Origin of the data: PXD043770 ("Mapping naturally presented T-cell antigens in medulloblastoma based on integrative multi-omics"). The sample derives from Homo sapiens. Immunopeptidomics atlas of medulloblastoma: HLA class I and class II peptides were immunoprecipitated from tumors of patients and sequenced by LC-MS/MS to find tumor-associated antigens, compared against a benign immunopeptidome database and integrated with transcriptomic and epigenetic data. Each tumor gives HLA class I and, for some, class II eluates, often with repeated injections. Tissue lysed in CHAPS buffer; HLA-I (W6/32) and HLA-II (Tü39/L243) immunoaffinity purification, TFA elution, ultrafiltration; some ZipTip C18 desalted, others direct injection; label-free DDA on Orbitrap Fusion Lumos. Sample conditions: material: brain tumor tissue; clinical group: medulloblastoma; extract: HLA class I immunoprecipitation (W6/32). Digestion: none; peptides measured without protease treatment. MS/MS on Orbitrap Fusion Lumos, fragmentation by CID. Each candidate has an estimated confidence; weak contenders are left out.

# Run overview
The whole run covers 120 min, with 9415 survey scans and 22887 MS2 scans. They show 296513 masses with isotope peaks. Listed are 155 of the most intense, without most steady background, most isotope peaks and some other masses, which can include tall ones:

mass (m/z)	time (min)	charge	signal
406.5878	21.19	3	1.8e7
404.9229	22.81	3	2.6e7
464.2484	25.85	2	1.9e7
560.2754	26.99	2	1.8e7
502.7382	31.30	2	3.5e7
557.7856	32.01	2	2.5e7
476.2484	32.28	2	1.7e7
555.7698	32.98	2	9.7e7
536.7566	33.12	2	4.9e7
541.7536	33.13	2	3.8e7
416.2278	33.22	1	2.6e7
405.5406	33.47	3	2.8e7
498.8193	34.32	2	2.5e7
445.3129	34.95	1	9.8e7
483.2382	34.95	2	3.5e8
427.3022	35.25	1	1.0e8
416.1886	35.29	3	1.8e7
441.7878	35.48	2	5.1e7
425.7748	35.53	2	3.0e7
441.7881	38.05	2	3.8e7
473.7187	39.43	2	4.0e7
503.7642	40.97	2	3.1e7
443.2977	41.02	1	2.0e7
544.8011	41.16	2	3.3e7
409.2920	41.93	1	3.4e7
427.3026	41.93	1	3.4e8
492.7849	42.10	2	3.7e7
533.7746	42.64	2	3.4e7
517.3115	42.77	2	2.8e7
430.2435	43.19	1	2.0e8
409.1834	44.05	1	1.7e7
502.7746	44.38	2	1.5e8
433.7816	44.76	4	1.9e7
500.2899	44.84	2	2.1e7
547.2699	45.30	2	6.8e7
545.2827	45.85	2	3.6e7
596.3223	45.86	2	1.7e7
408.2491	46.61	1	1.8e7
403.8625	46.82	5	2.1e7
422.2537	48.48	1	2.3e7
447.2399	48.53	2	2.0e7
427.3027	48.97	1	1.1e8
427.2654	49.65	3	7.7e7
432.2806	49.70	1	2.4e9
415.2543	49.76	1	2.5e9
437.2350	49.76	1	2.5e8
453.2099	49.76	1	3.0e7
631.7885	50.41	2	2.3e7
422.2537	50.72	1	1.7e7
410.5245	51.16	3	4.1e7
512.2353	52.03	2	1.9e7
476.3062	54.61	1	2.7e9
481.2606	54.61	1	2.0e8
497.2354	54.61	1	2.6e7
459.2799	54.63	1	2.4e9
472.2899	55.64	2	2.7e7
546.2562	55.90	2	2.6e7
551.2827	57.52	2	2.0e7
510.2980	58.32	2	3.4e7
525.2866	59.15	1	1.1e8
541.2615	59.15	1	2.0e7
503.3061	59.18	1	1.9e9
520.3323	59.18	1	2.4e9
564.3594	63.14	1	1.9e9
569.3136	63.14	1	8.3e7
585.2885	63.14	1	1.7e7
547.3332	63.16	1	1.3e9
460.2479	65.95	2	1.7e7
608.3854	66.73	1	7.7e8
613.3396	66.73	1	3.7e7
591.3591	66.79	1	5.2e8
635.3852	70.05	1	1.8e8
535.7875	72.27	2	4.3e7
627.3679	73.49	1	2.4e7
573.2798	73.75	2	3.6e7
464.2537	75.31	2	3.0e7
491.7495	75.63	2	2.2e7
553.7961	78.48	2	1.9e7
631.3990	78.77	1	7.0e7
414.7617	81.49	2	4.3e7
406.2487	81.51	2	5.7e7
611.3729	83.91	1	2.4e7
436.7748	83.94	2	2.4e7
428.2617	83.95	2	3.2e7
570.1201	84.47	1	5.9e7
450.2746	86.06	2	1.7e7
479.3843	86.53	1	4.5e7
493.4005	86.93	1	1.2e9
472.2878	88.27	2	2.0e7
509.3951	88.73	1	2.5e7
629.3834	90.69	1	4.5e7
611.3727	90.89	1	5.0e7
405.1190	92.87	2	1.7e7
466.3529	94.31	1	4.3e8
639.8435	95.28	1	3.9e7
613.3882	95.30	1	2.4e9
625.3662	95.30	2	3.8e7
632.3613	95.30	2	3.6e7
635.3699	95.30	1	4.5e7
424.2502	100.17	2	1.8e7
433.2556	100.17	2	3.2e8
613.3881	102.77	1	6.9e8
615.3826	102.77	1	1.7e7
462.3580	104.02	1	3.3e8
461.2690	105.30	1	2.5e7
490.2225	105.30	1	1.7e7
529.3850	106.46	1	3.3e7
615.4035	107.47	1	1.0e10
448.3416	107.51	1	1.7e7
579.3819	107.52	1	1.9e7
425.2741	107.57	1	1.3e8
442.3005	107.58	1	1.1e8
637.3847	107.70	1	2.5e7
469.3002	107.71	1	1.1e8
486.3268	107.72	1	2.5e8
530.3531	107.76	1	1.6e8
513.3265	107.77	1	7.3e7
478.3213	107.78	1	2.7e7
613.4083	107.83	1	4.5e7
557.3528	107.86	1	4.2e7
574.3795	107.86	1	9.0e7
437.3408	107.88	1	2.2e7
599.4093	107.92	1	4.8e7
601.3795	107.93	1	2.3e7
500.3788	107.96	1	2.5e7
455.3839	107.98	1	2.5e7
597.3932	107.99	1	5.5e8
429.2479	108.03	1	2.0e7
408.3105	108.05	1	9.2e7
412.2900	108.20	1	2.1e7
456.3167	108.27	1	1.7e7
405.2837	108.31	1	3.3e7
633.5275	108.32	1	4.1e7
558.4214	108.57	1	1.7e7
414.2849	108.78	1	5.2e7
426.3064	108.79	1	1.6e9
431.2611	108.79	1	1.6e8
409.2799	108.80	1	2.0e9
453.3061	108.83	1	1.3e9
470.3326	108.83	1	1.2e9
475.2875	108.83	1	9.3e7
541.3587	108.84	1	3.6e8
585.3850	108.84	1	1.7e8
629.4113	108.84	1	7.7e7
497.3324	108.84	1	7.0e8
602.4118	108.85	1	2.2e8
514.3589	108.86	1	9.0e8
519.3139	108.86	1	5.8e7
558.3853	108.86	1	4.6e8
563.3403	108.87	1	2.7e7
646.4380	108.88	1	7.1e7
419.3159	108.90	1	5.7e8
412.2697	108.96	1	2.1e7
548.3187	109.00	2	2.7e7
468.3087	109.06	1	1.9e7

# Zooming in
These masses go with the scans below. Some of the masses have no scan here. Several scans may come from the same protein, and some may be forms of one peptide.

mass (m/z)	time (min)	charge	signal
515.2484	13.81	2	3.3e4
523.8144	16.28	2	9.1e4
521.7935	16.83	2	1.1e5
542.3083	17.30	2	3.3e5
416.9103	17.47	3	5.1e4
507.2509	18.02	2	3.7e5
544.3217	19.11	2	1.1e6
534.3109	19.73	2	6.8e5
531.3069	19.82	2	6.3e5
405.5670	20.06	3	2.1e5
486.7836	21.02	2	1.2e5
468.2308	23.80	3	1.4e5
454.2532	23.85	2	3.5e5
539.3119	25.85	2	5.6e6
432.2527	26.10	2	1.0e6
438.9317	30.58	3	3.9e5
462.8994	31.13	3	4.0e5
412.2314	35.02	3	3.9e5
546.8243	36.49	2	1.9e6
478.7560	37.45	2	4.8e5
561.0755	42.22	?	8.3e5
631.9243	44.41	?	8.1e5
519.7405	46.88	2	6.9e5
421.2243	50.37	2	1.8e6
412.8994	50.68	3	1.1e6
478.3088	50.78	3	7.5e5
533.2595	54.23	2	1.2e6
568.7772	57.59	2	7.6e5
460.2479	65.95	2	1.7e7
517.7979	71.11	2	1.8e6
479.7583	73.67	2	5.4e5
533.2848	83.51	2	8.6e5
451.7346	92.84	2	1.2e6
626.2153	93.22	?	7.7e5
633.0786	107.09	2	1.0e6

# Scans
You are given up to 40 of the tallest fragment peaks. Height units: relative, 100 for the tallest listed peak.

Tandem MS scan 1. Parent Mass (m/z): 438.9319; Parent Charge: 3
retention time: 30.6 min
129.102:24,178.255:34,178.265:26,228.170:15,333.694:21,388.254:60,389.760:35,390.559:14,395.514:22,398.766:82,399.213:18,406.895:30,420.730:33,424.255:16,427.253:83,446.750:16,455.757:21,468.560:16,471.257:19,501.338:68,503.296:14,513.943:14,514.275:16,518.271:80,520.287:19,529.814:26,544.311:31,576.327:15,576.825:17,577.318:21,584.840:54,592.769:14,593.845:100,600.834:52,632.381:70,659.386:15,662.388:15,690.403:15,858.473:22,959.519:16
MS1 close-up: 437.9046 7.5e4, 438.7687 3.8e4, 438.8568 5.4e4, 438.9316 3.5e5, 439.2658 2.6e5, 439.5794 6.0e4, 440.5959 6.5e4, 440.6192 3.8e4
Likeliest peptide: KVKTPEMIIQK, secure, 99%
Ion assignments:
* 129.102 = y1-H2O
* 228.170 = b2
* 333.694 = b6-NH3^2
* 388.254 = y3
* 399.213 = b7-NH3^2
* 420.730 = y7-H2O^2
* 455.757 = b8-NH3^2
* 471.257 = y8-H2O^2
* 501.338 = y4
* 544.311 = y9^2
* 576.327 = b10-NH3^2
* 576.825 = b10-NH3^2 13C
* 584.840 = b10^2
* 593.845 = y10^2
* 632.381 = y5
* 858.473 = y7
* 959.519 = y8

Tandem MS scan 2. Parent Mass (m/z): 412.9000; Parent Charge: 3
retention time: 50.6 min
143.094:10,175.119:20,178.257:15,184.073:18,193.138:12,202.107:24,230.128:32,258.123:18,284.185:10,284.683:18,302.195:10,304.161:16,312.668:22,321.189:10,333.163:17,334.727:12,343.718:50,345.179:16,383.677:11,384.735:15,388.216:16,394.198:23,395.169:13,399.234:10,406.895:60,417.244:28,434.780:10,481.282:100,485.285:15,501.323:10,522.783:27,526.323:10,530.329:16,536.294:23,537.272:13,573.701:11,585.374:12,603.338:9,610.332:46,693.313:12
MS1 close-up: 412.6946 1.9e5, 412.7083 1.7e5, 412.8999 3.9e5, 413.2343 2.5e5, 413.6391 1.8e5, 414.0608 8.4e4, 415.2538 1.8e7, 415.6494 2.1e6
Likeliest peptide: QFFQRILER, secure, 99%
Ion assignments:
* 175.119 = y1
* 258.123 = b2-H2O
* 304.161 = y2
* 321.189 = y7^3
* 343.718 = y5^2
* 345.179 = b5-H2O^2
* 399.234 = y3-H2O
* 406.895 = prec-H2O^3
* 417.244 = y3
* 481.282 = y7^2
* 522.783 = b8-H2O^2
* 530.329 = y4

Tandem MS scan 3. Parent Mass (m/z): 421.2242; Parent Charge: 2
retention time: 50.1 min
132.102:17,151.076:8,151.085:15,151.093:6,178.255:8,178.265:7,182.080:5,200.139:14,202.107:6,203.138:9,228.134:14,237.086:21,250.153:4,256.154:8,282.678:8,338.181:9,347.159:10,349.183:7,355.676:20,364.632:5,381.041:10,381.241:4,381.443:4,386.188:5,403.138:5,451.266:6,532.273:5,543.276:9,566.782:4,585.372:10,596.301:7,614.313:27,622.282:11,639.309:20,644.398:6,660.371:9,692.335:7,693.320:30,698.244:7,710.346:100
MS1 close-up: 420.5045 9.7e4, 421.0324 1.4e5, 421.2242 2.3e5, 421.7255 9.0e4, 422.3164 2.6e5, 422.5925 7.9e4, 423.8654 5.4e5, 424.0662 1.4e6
Likeliest peptide: NIAGPDAAL, secure, 99%
Ion assignments:
* 132.102 = y1
* 200.139 = a2
* 203.138 = y2
* 228.134 = b2
* 338.181 = b4-H2O
* 543.276 = y6
* 596.301 = y7-H2O
* 614.313 = y7
* 622.282 = b7-NH3
* 639.309 = b7
* 692.335 = b8-H2O
* 693.320 = b8-NH3
* 710.346 = b8

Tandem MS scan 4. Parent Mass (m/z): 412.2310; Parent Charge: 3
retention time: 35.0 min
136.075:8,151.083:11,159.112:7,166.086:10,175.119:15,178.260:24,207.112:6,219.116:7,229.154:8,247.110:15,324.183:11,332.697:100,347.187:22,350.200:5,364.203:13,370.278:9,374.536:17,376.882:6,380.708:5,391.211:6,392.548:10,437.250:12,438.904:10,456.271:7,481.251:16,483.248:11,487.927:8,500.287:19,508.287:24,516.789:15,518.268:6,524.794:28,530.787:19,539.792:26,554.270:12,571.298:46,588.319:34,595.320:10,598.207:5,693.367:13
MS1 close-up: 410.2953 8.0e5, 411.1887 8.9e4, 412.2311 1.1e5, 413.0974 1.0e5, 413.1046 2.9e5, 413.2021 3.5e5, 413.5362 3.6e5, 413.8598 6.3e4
Likeliest peptide: RLWDRAYVR, secure, 99%
Ion assignments:
* 136.075 = immonium Y
* 175.119 = y1
* 324.183 = y5-NH3^2
* 332.697 = y5^2
* 364.203 = b5^2
* 391.211 = b6-NH3^2
* 437.250 = y3
* 456.271 = b3
* 481.251 = b7^2
* 483.248 = y7^2
* 508.287 = y4
* 530.787 = b8^2
* 539.792 = y8^2
* 554.270 = b4-NH3
* 571.298 = b4

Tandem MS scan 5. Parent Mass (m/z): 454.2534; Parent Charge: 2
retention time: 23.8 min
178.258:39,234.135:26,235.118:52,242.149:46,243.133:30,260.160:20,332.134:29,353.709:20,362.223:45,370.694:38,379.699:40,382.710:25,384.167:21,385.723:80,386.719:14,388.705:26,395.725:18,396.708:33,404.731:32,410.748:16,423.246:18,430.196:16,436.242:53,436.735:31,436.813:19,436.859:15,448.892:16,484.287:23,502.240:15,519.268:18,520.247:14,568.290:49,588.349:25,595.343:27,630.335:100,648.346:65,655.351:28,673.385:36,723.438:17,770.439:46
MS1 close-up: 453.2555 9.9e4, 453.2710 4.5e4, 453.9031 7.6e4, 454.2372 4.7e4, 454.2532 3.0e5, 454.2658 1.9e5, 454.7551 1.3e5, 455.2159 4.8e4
Likeliest peptide: HPDVAKQL, secure, 99%
Ion assignments:
* 235.118 = b2
* 242.149 = y2-H2O
* 243.133 = y2-NH3
* 260.160 = y2
* 332.134 = b3-H2O
* 379.699 = b7-H2O^2
* 385.723 = y7^2
* 388.705 = b7^2
* 502.240 = b5-H2O
* 520.247 = b5
* 630.335 = b6-H2O
* 648.346 = b6
* 673.385 = y6
* 770.439 = y7

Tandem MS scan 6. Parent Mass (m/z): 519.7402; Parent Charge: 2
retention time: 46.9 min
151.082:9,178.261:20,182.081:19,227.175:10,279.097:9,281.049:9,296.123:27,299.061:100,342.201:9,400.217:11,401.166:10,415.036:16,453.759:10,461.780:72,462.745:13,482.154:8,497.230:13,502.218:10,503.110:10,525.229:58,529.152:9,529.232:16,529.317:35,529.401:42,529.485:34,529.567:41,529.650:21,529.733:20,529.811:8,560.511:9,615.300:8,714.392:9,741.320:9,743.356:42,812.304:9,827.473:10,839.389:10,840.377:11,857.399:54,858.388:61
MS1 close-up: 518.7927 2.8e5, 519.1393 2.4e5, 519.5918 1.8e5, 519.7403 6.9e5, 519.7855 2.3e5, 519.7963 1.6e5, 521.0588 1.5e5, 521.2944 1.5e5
Likeliest peptide: LLDGDTQNY, secure, 99%
Ion assignments:
* 182.081 = y1
* 227.175 = b2
* 279.097 = y2-NH3
* 296.123 = y2
* 342.201 = b3
* 401.166 = internal LDGD
* 525.229 = y4
* 615.300 = b6
* 743.356 = b7
* 812.304 = y7
* 839.389 = b8-H2O
* 840.377 = b8-NH3
* 857.399 = b8

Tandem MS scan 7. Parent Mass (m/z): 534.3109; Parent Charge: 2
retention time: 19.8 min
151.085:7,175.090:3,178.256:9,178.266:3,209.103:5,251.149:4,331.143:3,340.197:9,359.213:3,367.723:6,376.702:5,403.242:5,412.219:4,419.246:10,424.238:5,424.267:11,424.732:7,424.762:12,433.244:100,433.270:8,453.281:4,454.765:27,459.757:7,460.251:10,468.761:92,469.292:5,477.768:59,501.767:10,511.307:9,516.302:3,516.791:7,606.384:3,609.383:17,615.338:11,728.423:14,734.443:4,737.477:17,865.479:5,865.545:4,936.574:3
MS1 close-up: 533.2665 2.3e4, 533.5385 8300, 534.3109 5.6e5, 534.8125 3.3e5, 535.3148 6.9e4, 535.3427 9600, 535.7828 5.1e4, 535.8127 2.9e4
Likeliest peptide: MAQKRIHAL, secure, 99%
Ion assignments:
* 175.090 = a2
* 209.103 = internal HA
* 251.149 = internal IH
* 331.143 = b3
* 340.197 = y3
* 424.238 = b7-H2O^2
* 424.732 = b7-NH3^2
* 424.762 = y7-NH3^2
* 433.244 = b7^2
* 433.270 = y7^2
* 453.281 = y4
* 459.757 = b8-H2O^2
* 460.251 = b8-NH3^2
* 468.761 = b8^2
* 609.383 = y5
* 615.338 = b5
* 728.423 = b6
* 737.477 = y6
* 865.479 = b7
* 936.574 = y8

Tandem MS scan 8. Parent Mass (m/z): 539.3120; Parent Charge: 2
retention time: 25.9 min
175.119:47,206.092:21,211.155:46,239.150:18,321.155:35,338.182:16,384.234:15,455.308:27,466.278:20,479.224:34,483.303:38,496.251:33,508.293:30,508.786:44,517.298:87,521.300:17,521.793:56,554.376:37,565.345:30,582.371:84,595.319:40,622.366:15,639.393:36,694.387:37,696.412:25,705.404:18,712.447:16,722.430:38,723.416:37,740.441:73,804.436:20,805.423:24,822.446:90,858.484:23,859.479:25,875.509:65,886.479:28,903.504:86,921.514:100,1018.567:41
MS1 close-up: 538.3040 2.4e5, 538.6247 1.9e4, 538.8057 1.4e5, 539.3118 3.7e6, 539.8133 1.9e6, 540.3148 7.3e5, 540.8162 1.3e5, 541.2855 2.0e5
Likeliest peptide: RVQVVGTYR, secure, 99%
Ion assignments:
* 175.119 = y1
* 239.150 = b2-NH3
* 321.155 = y2-NH3
* 338.182 = y2
* 384.234 = b3
* 455.308 = a4
* 466.278 = b4-NH3
* 479.224 = y4-NH3
* 483.303 = b4
* 496.251 = y4
* 554.376 = a5
* 565.345 = b5-NH3
* 582.371 = b5
* 595.319 = y5
* 622.366 = b6-NH3
* 639.393 = b6
* 694.387 = y6
* 712.447 = a7
* 722.430 = b7-H2O
* 723.416 = b7-NH3
* 740.441 = b7
* 804.436 = y7-H2O
* 805.423 = y7-NH3
* 822.446 = y7
* 875.509 = a8
* 886.479 = b8-NH3
* 903.504 = b8
* 921.514 = y8

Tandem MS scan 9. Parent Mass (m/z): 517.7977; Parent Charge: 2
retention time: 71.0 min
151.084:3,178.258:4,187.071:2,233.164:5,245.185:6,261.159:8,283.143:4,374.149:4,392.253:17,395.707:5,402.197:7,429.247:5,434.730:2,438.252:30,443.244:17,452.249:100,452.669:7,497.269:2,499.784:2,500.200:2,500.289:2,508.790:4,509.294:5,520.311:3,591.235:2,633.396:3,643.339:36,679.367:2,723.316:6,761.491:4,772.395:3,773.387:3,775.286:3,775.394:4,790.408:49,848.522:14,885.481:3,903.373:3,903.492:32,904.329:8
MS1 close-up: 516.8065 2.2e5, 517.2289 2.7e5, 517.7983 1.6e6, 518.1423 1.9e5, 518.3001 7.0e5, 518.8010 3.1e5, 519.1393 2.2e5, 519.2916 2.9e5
Likeliest peptide: DASKLQFIL, secure, 99%
Ion assignments:
* 187.071 = b2
* 233.164 = internal FI-CO
* 245.185 = y2
* 261.159 = internal FI
* 392.253 = y3
* 395.707 = b7^2
* 402.197 = b4
* 443.244 = b8-H2O^2
* 452.249 = b8^2
* 497.269 = b5-H2O
* 508.790 = prec-H2O^2
* 520.311 = y4
* 633.396 = y5
* 643.339 = b6
* 761.491 = y6
* 772.395 = b7-H2O
* 773.387 = b7-NH3
* 790.408 = b7
* 848.522 = y7
* 885.481 = b8-H2O
* 903.492 = b8

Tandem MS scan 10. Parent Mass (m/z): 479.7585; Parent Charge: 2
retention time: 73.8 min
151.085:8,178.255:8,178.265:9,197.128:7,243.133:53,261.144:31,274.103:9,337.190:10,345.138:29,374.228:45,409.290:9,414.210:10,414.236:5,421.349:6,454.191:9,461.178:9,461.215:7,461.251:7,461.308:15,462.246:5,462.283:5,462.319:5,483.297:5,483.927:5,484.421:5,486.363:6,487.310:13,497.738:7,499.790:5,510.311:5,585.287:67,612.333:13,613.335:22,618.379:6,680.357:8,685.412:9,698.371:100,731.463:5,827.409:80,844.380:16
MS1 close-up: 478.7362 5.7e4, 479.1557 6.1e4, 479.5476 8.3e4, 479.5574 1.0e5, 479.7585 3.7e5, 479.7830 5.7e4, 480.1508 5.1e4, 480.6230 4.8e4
Likeliest peptide: TGDPTLLEL, probable, 90%
Ion assignments:
* 243.133 = y2-H2O
* 261.144 = y2
* 274.103 = b3
* 374.228 = y3
* 454.191 = b5-H2O
* 487.310 = y4
* 585.287 = b6
* 680.357 = b7-H2O
* 685.412 = y6
* 698.371 = b7
* 827.409 = b8

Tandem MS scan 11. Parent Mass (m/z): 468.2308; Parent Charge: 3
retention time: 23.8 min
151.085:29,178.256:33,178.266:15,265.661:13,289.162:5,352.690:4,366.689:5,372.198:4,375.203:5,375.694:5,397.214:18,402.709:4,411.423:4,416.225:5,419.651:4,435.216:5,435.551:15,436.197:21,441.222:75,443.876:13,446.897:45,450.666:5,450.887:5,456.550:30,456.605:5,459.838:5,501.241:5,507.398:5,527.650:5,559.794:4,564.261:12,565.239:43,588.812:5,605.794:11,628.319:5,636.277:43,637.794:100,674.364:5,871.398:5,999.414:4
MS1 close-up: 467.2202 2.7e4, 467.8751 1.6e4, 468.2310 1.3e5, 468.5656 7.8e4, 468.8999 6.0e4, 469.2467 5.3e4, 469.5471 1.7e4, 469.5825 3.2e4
Likeliest peptide: KFKESFAEM[+15.9949]NR, secure, 99%
Ion assignments:
* 289.162 = y2
* 372.198 = y3-CH4SO
* 375.203 = b6-H2O^2
* 375.694 = b6-NH3^2
* 436.197 = y3
* 446.897 = prec-CH4SO^3
* 501.241 = y4-CH4SO
* 564.261 = y9^2
* 565.239 = y4
* 605.794 = y10-CH4SO^2
* 636.277 = y5
* 637.794 = y10^2
* 999.414 = y8

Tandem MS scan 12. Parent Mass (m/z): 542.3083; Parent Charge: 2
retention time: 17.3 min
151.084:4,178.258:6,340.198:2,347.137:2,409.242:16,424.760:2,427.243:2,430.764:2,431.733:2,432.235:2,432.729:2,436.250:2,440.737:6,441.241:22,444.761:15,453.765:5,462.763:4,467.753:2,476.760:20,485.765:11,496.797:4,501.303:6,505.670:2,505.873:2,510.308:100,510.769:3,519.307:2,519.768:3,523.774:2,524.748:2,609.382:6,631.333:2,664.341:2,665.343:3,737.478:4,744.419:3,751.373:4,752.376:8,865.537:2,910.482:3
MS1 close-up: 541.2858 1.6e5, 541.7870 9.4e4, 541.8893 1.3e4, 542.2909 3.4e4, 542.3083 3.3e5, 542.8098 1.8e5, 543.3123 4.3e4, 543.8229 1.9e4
Compared with scan 7, the neutral mass is about 15.99 Da heavier. Shared peaks include scan 7's y3, y5 and y6. Shifted by that mass, divided by the ion's charge: that scan's b3 to 347.137, b5 to 631.333, b6 to 744.419, b7^2 to 441.241, b8^2 to 476.760.
Likeliest peptide: M[+15.9949]AQKRIHAL, secure, 99%
Ion assignments:
* 340.198 = y3
* 347.137 = b3
* 424.760 = y7-NH3^2
* 432.235 = b7-H2O^2
* 432.729 = b7-NH3^2
* 441.241 = b7^2
* 467.753 = b8-H2O^2
* 476.760 = b8^2
* 510.308 = prec-CH4SO^2
* 609.382 = y5
* 631.333 = b5
* 737.478 = y6
* 744.419 = b6
* 865.537 = y7

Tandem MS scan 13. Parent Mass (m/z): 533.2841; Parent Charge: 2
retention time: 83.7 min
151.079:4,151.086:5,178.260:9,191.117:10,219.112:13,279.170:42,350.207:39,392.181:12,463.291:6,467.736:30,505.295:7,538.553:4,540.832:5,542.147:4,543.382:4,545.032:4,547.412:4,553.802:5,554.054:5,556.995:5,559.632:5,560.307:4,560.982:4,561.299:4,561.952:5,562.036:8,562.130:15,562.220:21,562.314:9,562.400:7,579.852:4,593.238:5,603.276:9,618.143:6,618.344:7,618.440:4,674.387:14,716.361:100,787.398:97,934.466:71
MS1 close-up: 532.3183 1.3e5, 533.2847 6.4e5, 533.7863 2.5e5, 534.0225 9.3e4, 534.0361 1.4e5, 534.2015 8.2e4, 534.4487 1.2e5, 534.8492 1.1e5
Likeliest peptide: IYDPNLAFL, secure, 99%
Ion assignments:
* 191.117 = internal AF-CO
* 219.112 = internal AF
* 279.170 = y2
* 350.207 = y3
* 392.181 = b3
* 463.291 = y4
* 560.307 = y5-NH3
* 603.276 = b5
* 674.387 = y6
* 716.361 = b6
* 787.398 = b7
* 934.466 = b8

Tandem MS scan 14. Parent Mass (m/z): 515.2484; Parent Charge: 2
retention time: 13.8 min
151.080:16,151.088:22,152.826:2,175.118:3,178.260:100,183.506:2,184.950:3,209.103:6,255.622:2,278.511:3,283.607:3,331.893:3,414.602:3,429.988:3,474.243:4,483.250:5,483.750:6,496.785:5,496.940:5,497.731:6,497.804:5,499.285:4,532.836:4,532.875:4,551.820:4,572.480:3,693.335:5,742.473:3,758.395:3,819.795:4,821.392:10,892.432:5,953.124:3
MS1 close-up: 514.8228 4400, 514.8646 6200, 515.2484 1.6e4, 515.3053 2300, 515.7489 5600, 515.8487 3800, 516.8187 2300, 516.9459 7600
Likeliest peptide: HAQSIGM[+15.9949]NR, probable, 90%
Ion assignments:
* 175.118 = y1
* 209.103 = b2
* 483.250 = prec-CH4SO^2
* 483.750 = prec-CH4SO^2 13C
* 693.335 = y6
* 821.392 = y7
* 892.432 = y8

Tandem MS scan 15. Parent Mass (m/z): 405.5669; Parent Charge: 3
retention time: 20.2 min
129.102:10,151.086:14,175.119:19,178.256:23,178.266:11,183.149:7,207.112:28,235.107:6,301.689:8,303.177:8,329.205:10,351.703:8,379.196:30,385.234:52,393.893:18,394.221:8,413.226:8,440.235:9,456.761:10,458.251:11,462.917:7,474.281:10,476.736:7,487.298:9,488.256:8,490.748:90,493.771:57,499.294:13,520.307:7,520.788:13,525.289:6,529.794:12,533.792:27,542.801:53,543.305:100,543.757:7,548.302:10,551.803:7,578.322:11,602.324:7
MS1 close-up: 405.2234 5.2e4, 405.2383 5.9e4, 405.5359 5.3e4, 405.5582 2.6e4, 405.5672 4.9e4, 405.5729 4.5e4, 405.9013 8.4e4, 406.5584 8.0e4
Likeliest peptide: RFLGPRNAQR, probable, 90%
Ion assignments:
* 175.119 = y1
* 303.177 = y2
* 456.761 = b8^2
* 474.281 = b4
* 488.256 = y4
* 520.788 = b9^2
* 529.794 = y9^2

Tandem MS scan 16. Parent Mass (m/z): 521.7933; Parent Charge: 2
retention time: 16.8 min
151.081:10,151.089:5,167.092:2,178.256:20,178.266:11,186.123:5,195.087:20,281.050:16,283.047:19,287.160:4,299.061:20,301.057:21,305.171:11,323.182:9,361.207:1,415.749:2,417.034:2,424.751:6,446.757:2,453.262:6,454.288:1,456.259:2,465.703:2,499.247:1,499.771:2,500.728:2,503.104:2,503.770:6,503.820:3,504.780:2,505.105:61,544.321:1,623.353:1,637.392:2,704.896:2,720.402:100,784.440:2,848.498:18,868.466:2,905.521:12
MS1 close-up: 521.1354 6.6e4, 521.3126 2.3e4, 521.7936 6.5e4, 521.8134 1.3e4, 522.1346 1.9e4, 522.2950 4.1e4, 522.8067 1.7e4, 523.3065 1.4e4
Likeliest peptide: HGKPSVVYR, secure, 99%
Ion assignments:
* 167.092 = a2
* 186.123 = internal GK
* 195.087 = b2
* 305.171 = b3-H2O
* 323.182 = b3
* 415.749 = y7-H2O^2
* 424.751 = y7^2
* 453.262 = y8^2
* 623.353 = y5
* 720.402 = y6
* 848.498 = y7
* 868.466 = b8
* 905.521 = y8

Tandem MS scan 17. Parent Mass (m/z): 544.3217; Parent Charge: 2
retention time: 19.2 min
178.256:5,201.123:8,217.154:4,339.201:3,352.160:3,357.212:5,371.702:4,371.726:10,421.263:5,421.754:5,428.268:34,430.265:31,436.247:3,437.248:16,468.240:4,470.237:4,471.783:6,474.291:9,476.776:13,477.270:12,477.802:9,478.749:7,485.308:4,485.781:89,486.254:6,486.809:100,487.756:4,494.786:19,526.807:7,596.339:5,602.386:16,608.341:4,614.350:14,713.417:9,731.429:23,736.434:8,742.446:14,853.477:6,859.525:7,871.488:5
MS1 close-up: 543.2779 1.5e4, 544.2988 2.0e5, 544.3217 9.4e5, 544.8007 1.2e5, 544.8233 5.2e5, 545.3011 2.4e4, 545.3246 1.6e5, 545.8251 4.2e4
Likeliest peptide: DLKEKKEVV, secure, 99%
Ion assignments:
* 201.123 = a2
* 217.154 = y2
* 339.201 = b3-H2O
* 357.212 = b3
* 371.726 = b6^2
* 421.263 = y7-H2O^2
* 421.754 = y7-NH3^2
* 430.265 = y7^2
* 436.247 = b7^2
* 468.240 = b4-H2O
* 474.291 = y4
* 476.776 = b8-H2O^2
* 477.270 = b8-NH3^2
* 477.802 = y8-H2O^2
* 485.308 = internal KKEV
* 485.781 = b8^2
* 486.254 = b4
* 486.809 = y8^2
* 596.339 = b5-H2O
* 602.386 = y5
* 614.350 = b5
* 713.417 = y6-H2O
* 731.429 = y6
* 742.446 = b6
* 853.477 = b7-H2O
* 859.525 = y7
* 871.488 = b7

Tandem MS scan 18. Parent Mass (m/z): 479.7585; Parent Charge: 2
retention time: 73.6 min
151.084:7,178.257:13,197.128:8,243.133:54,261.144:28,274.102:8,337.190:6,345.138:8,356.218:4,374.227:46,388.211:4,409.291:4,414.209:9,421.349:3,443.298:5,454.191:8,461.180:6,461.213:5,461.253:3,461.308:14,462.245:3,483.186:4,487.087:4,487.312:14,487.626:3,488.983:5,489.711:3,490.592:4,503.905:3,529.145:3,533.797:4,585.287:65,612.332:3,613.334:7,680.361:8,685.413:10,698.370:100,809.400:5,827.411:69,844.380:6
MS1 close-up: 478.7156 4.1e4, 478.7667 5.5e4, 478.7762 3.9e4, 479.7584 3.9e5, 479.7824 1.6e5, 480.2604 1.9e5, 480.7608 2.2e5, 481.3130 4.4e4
The same precursor as scan 10 and at about the same time. Shared peaks include that scan's b3, b6, b7, b8, y2, y3, y4 and y6.
Likeliest peptide: TGDPTLLEL, secure, 98%
Ion assignments:
* 243.133 = y2-H2O
* 261.144 = y2
* 274.102 = b3
* 356.218 = y3-H2O
* 374.227 = y3
* 454.191 = b5-H2O
* 487.312 = y4
* 585.287 = b6
* 680.361 = b7-H2O
* 685.413 = y6
* 698.370 = b7
* 809.400 = b8-H2O
* 827.411 = b8

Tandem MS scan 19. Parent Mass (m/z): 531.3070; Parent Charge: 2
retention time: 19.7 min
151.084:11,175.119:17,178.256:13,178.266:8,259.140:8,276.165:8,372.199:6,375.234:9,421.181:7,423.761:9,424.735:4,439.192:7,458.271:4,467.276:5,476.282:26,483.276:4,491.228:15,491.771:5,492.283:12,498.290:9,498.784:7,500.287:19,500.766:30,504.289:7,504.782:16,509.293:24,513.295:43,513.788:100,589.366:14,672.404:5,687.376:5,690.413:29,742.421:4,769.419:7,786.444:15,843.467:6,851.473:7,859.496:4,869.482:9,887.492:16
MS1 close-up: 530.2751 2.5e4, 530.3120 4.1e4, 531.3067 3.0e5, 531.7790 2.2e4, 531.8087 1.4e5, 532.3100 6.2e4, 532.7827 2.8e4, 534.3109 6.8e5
Likeliest peptide: QSRTITVTR, secure, 99%
Ion assignments:
* 175.119 = y1
* 259.140 = y2-NH3
* 276.165 = y2
* 372.199 = b3
* 375.234 = y3
* 423.761 = y7^2
* 458.271 = y4-H2O
* 467.276 = y8^2
* 476.282 = y4
* 589.366 = y5
* 672.404 = y6-H2O
* 687.376 = b6
* 690.413 = y6
* 769.419 = b7-NH3
* 786.444 = b7
* 859.496 = a8
* 869.482 = b8-H2O
* 887.492 = b8

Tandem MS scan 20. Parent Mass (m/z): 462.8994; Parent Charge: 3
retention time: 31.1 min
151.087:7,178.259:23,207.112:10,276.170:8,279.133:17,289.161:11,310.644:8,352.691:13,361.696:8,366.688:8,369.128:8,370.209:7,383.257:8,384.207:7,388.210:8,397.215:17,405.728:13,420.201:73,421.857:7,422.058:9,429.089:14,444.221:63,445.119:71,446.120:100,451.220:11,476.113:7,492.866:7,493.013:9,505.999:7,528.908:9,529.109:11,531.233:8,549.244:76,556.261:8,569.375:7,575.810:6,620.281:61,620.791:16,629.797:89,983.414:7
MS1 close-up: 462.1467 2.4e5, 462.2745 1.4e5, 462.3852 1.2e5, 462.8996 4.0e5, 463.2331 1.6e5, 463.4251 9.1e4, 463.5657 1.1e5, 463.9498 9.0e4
Against scan 11, the neutral mass is about 15.99 Da lighter. The peaks in common include scan 11's y2. Moved by the same mass, divided by the ion's charge: scan 11's y3 to 420.201, y4 to 549.244, y5 to 620.281, y8 to 983.414, y9^2 to 556.261.
Likeliest peptide: KFKESFAEMNR, secure, 99%
Ion assignments:
* 276.170 = b2
* 289.161 = y2
* 310.644 = y5^2
* 384.207 = b6^2
* 420.201 = y3
* 531.233 = y4-H2O
* 549.244 = y4
* 556.261 = y9^2
* 620.281 = y5
* 620.791 = y10-H2O^2
* 629.797 = y10^2
* 983.414 = y8

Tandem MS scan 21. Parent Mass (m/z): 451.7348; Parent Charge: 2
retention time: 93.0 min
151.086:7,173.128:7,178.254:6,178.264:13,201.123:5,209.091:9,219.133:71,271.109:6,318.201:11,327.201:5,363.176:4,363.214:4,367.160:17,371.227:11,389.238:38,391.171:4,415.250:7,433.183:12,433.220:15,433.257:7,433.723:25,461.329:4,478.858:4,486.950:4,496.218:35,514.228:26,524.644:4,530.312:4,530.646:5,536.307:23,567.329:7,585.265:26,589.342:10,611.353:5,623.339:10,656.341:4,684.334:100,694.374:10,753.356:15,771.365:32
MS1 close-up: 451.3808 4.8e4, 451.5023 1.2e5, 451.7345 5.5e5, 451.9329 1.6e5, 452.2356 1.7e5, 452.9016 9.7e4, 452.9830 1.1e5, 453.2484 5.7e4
Likeliest peptide: [-17.0265]-QPASFAVSL, secure, 99%
Ion assignments:
* 201.123 = y2-H2O
* 209.091 = b2
* 219.133 = y2
* 318.201 = y3
* 367.160 = b4
* 371.227 = y4-H2O
* 389.238 = y4
* 496.218 = b5-H2O
* 514.228 = b5
* 536.307 = y5
* 585.265 = b6
* 623.339 = y6
* 656.341 = a7
* 684.334 = b7
* 694.374 = y7
* 753.356 = b8-H2O
* 771.365 = b8

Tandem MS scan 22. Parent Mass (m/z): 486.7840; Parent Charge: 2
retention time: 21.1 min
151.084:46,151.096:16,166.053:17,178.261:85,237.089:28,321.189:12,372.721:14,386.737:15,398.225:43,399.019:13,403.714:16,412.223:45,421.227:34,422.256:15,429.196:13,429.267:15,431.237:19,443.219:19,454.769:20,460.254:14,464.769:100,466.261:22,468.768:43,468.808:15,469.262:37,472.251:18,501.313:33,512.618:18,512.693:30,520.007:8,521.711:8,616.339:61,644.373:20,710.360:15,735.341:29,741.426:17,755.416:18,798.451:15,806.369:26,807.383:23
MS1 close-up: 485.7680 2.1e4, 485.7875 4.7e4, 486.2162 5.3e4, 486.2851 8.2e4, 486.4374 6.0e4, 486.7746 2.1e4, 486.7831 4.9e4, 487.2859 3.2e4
Likeliest peptide: TVRDAVVGR, secure, 99%
Ion assignments:
* 472.251 = b4
* 501.313 = y5
* 616.339 = y6
* 741.426 = b7
* 755.416 = y7-NH3
* 798.451 = b8

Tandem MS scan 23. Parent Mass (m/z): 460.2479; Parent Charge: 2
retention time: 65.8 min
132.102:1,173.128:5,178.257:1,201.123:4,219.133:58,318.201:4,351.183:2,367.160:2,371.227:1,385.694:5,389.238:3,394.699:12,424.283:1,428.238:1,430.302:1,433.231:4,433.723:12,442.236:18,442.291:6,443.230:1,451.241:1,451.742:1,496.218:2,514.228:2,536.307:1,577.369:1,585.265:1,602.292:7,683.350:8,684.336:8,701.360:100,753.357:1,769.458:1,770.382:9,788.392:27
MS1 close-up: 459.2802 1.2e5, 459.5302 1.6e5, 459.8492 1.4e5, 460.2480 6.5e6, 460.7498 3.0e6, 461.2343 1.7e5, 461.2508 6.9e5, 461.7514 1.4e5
Relative to scan 21, this peptide measures about 17.03 Da heavier. Recurring here: scan 21's y2, y3, y4 and y5. Moved by the same mass: that scan's b6 to 602.292, b7 to 701.360, b8 to 788.392.
Likeliest peptide: QPASFAVSL, secure, 99%
Ion assignments:
* 132.102 = y1
* 201.123 = y2-H2O
* 219.133 = y2
* 318.201 = y3
* 367.160 = b4-NH3
* 371.227 = y4-H2O
* 389.238 = y4
* 451.241 = prec-H2O^2
* 451.742 = prec-H2O^2 13C
* 514.228 = b5-NH3
* 536.307 = y5
* 585.265 = b6-NH3
* 602.292 = b6
* 683.350 = b7-H2O
* 684.336 = b7-NH3
* 701.360 = b7
* 770.382 = b8-H2O
* 788.392 = b8

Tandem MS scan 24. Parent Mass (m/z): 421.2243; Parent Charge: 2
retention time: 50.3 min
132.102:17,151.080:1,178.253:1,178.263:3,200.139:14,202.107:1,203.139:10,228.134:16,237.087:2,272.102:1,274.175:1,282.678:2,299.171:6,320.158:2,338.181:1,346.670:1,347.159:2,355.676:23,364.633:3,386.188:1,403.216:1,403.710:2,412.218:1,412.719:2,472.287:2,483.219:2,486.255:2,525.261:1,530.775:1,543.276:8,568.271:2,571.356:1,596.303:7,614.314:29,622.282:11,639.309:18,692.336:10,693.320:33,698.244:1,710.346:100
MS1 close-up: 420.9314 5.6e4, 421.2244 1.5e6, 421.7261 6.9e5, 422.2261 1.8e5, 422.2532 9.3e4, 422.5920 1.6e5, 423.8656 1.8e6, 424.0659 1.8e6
The same precursor as scan 3 and at about the same time. Shared peaks include that scan's b2, b7, b8, y1, y2, y6 and y7.
Likeliest peptide: NIAGPDAAL, secure, 99%
Ion assignments:
* 132.102 = y1
* 200.139 = a2
* 203.139 = y2
* 228.134 = b2
* 274.175 = y3
* 299.171 = b3
* 338.181 = b4-H2O
* 412.218 = prec-H2O^2
* 486.255 = y5
* 525.261 = y6-H2O
* 543.276 = y6
* 568.271 = b6
* 596.303 = y7-H2O
* 614.314 = y7
* 622.282 = b7-NH3
* 639.309 = b7
* 692.336 = b8-H2O
* 693.320 = b8-NH3
* 710.346 = b8

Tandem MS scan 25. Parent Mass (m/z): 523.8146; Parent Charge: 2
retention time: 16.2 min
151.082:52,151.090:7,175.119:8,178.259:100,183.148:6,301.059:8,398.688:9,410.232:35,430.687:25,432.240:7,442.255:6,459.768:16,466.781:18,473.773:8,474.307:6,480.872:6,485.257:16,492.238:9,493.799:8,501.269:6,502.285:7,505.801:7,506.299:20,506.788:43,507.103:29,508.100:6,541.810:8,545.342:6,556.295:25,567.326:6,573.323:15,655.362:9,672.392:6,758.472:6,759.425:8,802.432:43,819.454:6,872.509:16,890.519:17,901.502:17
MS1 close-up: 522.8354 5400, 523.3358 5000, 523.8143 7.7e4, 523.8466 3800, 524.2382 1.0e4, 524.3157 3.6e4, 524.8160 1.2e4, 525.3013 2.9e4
Likeliest peptide: KVFVAGRNR, secure, 99%
Ion assignments:
* 175.119 = y1
* 410.232 = y7^2
* 459.768 = y8^2
* 474.307 = b4
* 485.257 = y4-NH3
* 502.285 = y4
* 545.342 = b5
* 556.295 = y5-NH3
* 573.323 = y5
* 655.362 = y6-NH3
* 672.392 = y6
* 758.472 = b7
* 802.432 = y7-NH3
* 819.454 = y7
* 872.509 = b8
* 901.502 = y8-NH3

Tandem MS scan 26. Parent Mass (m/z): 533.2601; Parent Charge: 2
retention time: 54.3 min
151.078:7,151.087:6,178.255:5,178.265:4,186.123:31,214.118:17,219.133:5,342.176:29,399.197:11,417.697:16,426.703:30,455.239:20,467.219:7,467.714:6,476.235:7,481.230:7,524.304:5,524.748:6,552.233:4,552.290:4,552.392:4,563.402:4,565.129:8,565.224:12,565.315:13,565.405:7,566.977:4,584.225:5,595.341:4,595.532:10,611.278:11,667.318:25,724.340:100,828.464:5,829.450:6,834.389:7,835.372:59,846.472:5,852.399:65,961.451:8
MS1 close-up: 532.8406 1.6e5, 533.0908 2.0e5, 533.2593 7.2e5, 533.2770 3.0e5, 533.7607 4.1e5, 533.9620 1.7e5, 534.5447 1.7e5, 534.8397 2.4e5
Likeliest peptide: NVQGPDWHL, secure, 99%
Ion assignments:
* 186.123 = a2
* 214.118 = b2
* 342.176 = b3
* 399.197 = b4
* 417.697 = y7-H2O^2
* 426.703 = y7^2
* 455.239 = y3
* 467.714 = b8^2
* 476.235 = y8^2
* 524.748 = prec-NH3^2
* 611.278 = b6
* 667.318 = y5
* 724.340 = y6
* 834.389 = y7-H2O
* 835.372 = y7-NH3
* 852.399 = y7

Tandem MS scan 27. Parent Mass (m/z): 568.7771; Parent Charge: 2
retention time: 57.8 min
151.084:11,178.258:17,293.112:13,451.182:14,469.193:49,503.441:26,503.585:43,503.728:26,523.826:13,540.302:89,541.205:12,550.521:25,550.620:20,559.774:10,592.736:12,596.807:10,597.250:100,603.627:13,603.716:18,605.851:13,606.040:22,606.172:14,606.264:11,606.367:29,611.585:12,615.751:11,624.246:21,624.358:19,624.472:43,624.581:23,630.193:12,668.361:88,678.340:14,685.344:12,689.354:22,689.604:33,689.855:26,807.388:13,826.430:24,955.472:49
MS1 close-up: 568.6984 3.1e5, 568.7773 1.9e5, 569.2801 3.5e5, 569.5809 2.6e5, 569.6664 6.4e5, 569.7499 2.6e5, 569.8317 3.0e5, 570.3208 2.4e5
Likeliest peptide: LTDPIQGTEY, secure, 99%
Ion assignments:
* 293.112 = y2-H2O
* 451.182 = y4-H2O
* 469.193 = y4
* 540.302 = b5
* 559.774 = prec-H2O^2
* 597.250 = y5
* 668.361 = b6
* 807.388 = y7
* 826.430 = b8
* 955.472 = b9

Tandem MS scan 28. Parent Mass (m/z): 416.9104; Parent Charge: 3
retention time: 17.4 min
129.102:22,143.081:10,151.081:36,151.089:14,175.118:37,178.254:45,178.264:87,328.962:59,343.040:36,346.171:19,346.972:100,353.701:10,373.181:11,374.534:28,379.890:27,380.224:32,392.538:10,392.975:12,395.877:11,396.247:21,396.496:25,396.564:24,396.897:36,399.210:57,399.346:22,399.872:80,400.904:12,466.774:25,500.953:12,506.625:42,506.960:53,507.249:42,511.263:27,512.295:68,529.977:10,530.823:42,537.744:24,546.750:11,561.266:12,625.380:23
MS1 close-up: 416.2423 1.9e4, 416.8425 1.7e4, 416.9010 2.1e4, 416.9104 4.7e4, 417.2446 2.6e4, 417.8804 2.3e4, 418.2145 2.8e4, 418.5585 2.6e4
Likeliest peptide: STKGHLLIHSR, secure, 99%
Ion assignments:
* 175.118 = y1
* 399.210 = y3
* 466.774 = y8^2
* 511.263 = b5
* 512.295 = y4
* 530.823 = y9^2
* 625.380 = y5

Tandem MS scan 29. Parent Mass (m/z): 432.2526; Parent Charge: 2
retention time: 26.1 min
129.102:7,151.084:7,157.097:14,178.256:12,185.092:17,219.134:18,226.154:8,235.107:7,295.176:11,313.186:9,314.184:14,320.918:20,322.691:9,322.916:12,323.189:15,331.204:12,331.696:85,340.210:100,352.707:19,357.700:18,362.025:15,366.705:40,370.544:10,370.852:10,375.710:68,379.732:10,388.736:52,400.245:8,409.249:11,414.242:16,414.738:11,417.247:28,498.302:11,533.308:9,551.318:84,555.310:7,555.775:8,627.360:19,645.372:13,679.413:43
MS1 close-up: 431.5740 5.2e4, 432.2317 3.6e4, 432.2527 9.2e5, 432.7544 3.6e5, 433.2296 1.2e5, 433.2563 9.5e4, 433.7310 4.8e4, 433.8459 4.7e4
Likeliest peptide: SPKGKFSL, secure, 99%
Ion assignments:
* 157.097 = a2
* 185.092 = b2
* 219.134 = y2
* 226.154 = internal PK
* 235.107 = internal FS
* 295.176 = b3-H2O
* 313.186 = b3
* 314.184 = b6-H2O^2
* 323.189 = b6^2
* 331.204 = y6-H2O^2
* 331.696 = y6-NH3^2
* 340.210 = y6^2
* 357.700 = b7-H2O^2
* 366.705 = b7^2
* 379.732 = y7-H2O^2
* 388.736 = y7^2
* 498.302 = b5
* 533.308 = y5-H2O
* 551.318 = y5
* 627.360 = b6-H2O
* 645.372 = b6
* 679.413 = y6

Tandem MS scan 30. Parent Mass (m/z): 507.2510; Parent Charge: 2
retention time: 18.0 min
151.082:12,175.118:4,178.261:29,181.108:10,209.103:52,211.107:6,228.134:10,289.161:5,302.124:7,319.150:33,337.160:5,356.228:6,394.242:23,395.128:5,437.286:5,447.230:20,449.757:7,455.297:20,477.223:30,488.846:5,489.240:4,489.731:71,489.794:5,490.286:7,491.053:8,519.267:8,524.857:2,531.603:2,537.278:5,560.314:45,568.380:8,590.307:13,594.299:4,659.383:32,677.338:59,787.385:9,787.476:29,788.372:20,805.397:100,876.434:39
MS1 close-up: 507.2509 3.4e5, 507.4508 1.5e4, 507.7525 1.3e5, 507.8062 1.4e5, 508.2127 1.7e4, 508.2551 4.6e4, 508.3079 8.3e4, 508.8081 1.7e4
Relative to scan 14, the neutral mass is about 15.99 Da lighter. Shared peaks include scan 14's b2 and y1. Moved by the same mass: that scan's y6 to 677.338, y7 to 805.397, y8 to 876.434.
Likeliest peptide: HAQSIGMNR, secure, 99%
Ion assignments:
* 175.118 = y1
* 181.108 = a2
* 209.103 = b2
* 289.161 = y2
* 319.150 = b3-H2O
* 337.160 = b3
* 477.223 = y4
* 519.267 = b5-H2O
* 537.278 = b5
* 590.307 = y5
* 594.299 = b6
* 677.338 = y6
* 787.385 = y7-H2O
* 788.372 = y7-NH3
* 805.397 = y7
* 876.434 = y8
Likely also present: VQKVIGTNR/2 at m/z 507.81, with b2 228.134, b3 356.228, y4 447.230, b4 455.297, y5 560.314, b5 568.380, y6 659.383, y7 787.476

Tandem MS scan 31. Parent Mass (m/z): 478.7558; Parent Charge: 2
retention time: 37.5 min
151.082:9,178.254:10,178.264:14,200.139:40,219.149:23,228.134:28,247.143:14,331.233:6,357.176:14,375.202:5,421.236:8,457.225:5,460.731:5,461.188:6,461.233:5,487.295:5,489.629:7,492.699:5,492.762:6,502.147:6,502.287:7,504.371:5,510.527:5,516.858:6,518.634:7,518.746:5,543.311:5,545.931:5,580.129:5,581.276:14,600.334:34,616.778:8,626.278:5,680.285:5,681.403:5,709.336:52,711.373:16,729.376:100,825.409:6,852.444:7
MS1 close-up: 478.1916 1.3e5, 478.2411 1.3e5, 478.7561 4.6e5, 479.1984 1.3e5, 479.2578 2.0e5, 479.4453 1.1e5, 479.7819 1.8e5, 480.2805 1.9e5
Likeliest peptide: NIEGPDAKL, secure, 98%
Ion assignments:
* 200.139 = a2
* 228.134 = b2
* 331.233 = y3
* 357.176 = b3
* 543.311 = y5
* 600.334 = y6
* 626.278 = b6
* 680.285 = b7-NH3
* 729.376 = y7
* 825.409 = b8

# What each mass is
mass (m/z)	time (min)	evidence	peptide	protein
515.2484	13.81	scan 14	HAQSIGM[+15.9949]NR	MCM3
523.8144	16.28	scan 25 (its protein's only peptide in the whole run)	KVFVAGRNR	RANGAP1 (rests on one peptide)
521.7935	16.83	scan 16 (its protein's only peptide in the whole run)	HGKPSVVYR	RER1 (rests on one peptide)
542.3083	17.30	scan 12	M[+15.9949]AQKRIHAL	RGS5
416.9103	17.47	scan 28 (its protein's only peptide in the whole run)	STKGHLLIHSR	MCPH1 (rests on one peptide)
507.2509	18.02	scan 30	HAQSIGMNR	MCM3
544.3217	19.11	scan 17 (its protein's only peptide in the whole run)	DLKEKKEVV	PTMA (rests on one peptide)
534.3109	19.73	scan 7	MAQKRIHAL	RGS5
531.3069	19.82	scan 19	QSRTITVTR	AHNAK
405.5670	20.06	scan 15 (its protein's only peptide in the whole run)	RFLGPRNAQR	MFN1 (rests on one peptide)
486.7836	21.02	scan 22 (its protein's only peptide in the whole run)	TVRDAVVGR	ATL3 (rests on one peptide)
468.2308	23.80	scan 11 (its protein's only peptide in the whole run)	KFKESFAEM[+15.9949]NR	COX4I1 (rests on one peptide)
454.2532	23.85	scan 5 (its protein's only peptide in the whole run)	HPDVAKQL	KLC1 (or a close relative) (rests on one peptide)
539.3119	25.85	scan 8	RVQVVGTYR	MCM3
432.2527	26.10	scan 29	SPKGKFSL	AHNAK
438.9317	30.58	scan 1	KVKTPEMIIQK	AHNAK
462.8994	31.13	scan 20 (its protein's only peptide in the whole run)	KFKESFAEMNR	COX4I1 (rests on one peptide)
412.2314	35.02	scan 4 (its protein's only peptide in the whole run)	RLWDRAYVR	RETREG3 (rests on one peptide)
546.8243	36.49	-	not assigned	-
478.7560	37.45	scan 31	NIEGPDAKL	AHNAK
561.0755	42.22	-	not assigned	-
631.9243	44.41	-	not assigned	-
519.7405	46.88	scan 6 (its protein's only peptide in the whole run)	LLDGDTQNY	BTBD9 (rests on one peptide)
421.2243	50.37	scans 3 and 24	NIAGPDAAL	AHNAK
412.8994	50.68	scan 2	QFFQRILER	AKAP13
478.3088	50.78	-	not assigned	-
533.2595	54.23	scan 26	NVQGPDWHL	AHNAK
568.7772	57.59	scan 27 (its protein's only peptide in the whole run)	LTDPIQGTEY	MALT1 (rests on one peptide)
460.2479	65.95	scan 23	QPASFAVSL	FLNA
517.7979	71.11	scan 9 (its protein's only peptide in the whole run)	DASKLQFIL	DCTN3 (rests on one peptide)
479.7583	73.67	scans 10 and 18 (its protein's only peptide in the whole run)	TGDPTLLEL	EDEM2 (rests on one peptide)
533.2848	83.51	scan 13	IYDPNLAFL	PLCG2
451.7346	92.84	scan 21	[-17.0265]-QPASFAVSL	FLNA
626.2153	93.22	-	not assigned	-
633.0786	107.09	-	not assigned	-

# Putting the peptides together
- Scans 1, 3, 19, 24, 26, 29 and 31: 6 peptides of Neuroblast differentiation-associated protein AHNAK (AHNAK, Q09666). These scans cover residues 147-155, 487-497, 1426-1434, 2884-2892, 5063-5071 and 5763-5770 of its 5890 residues.
- Scans 8, 14 and 30: 2 peptides of DNA replication licensing factor MCM3 (MCM3, P25205). These scans cover residues 234-242 and 759-767 of its 808 residues.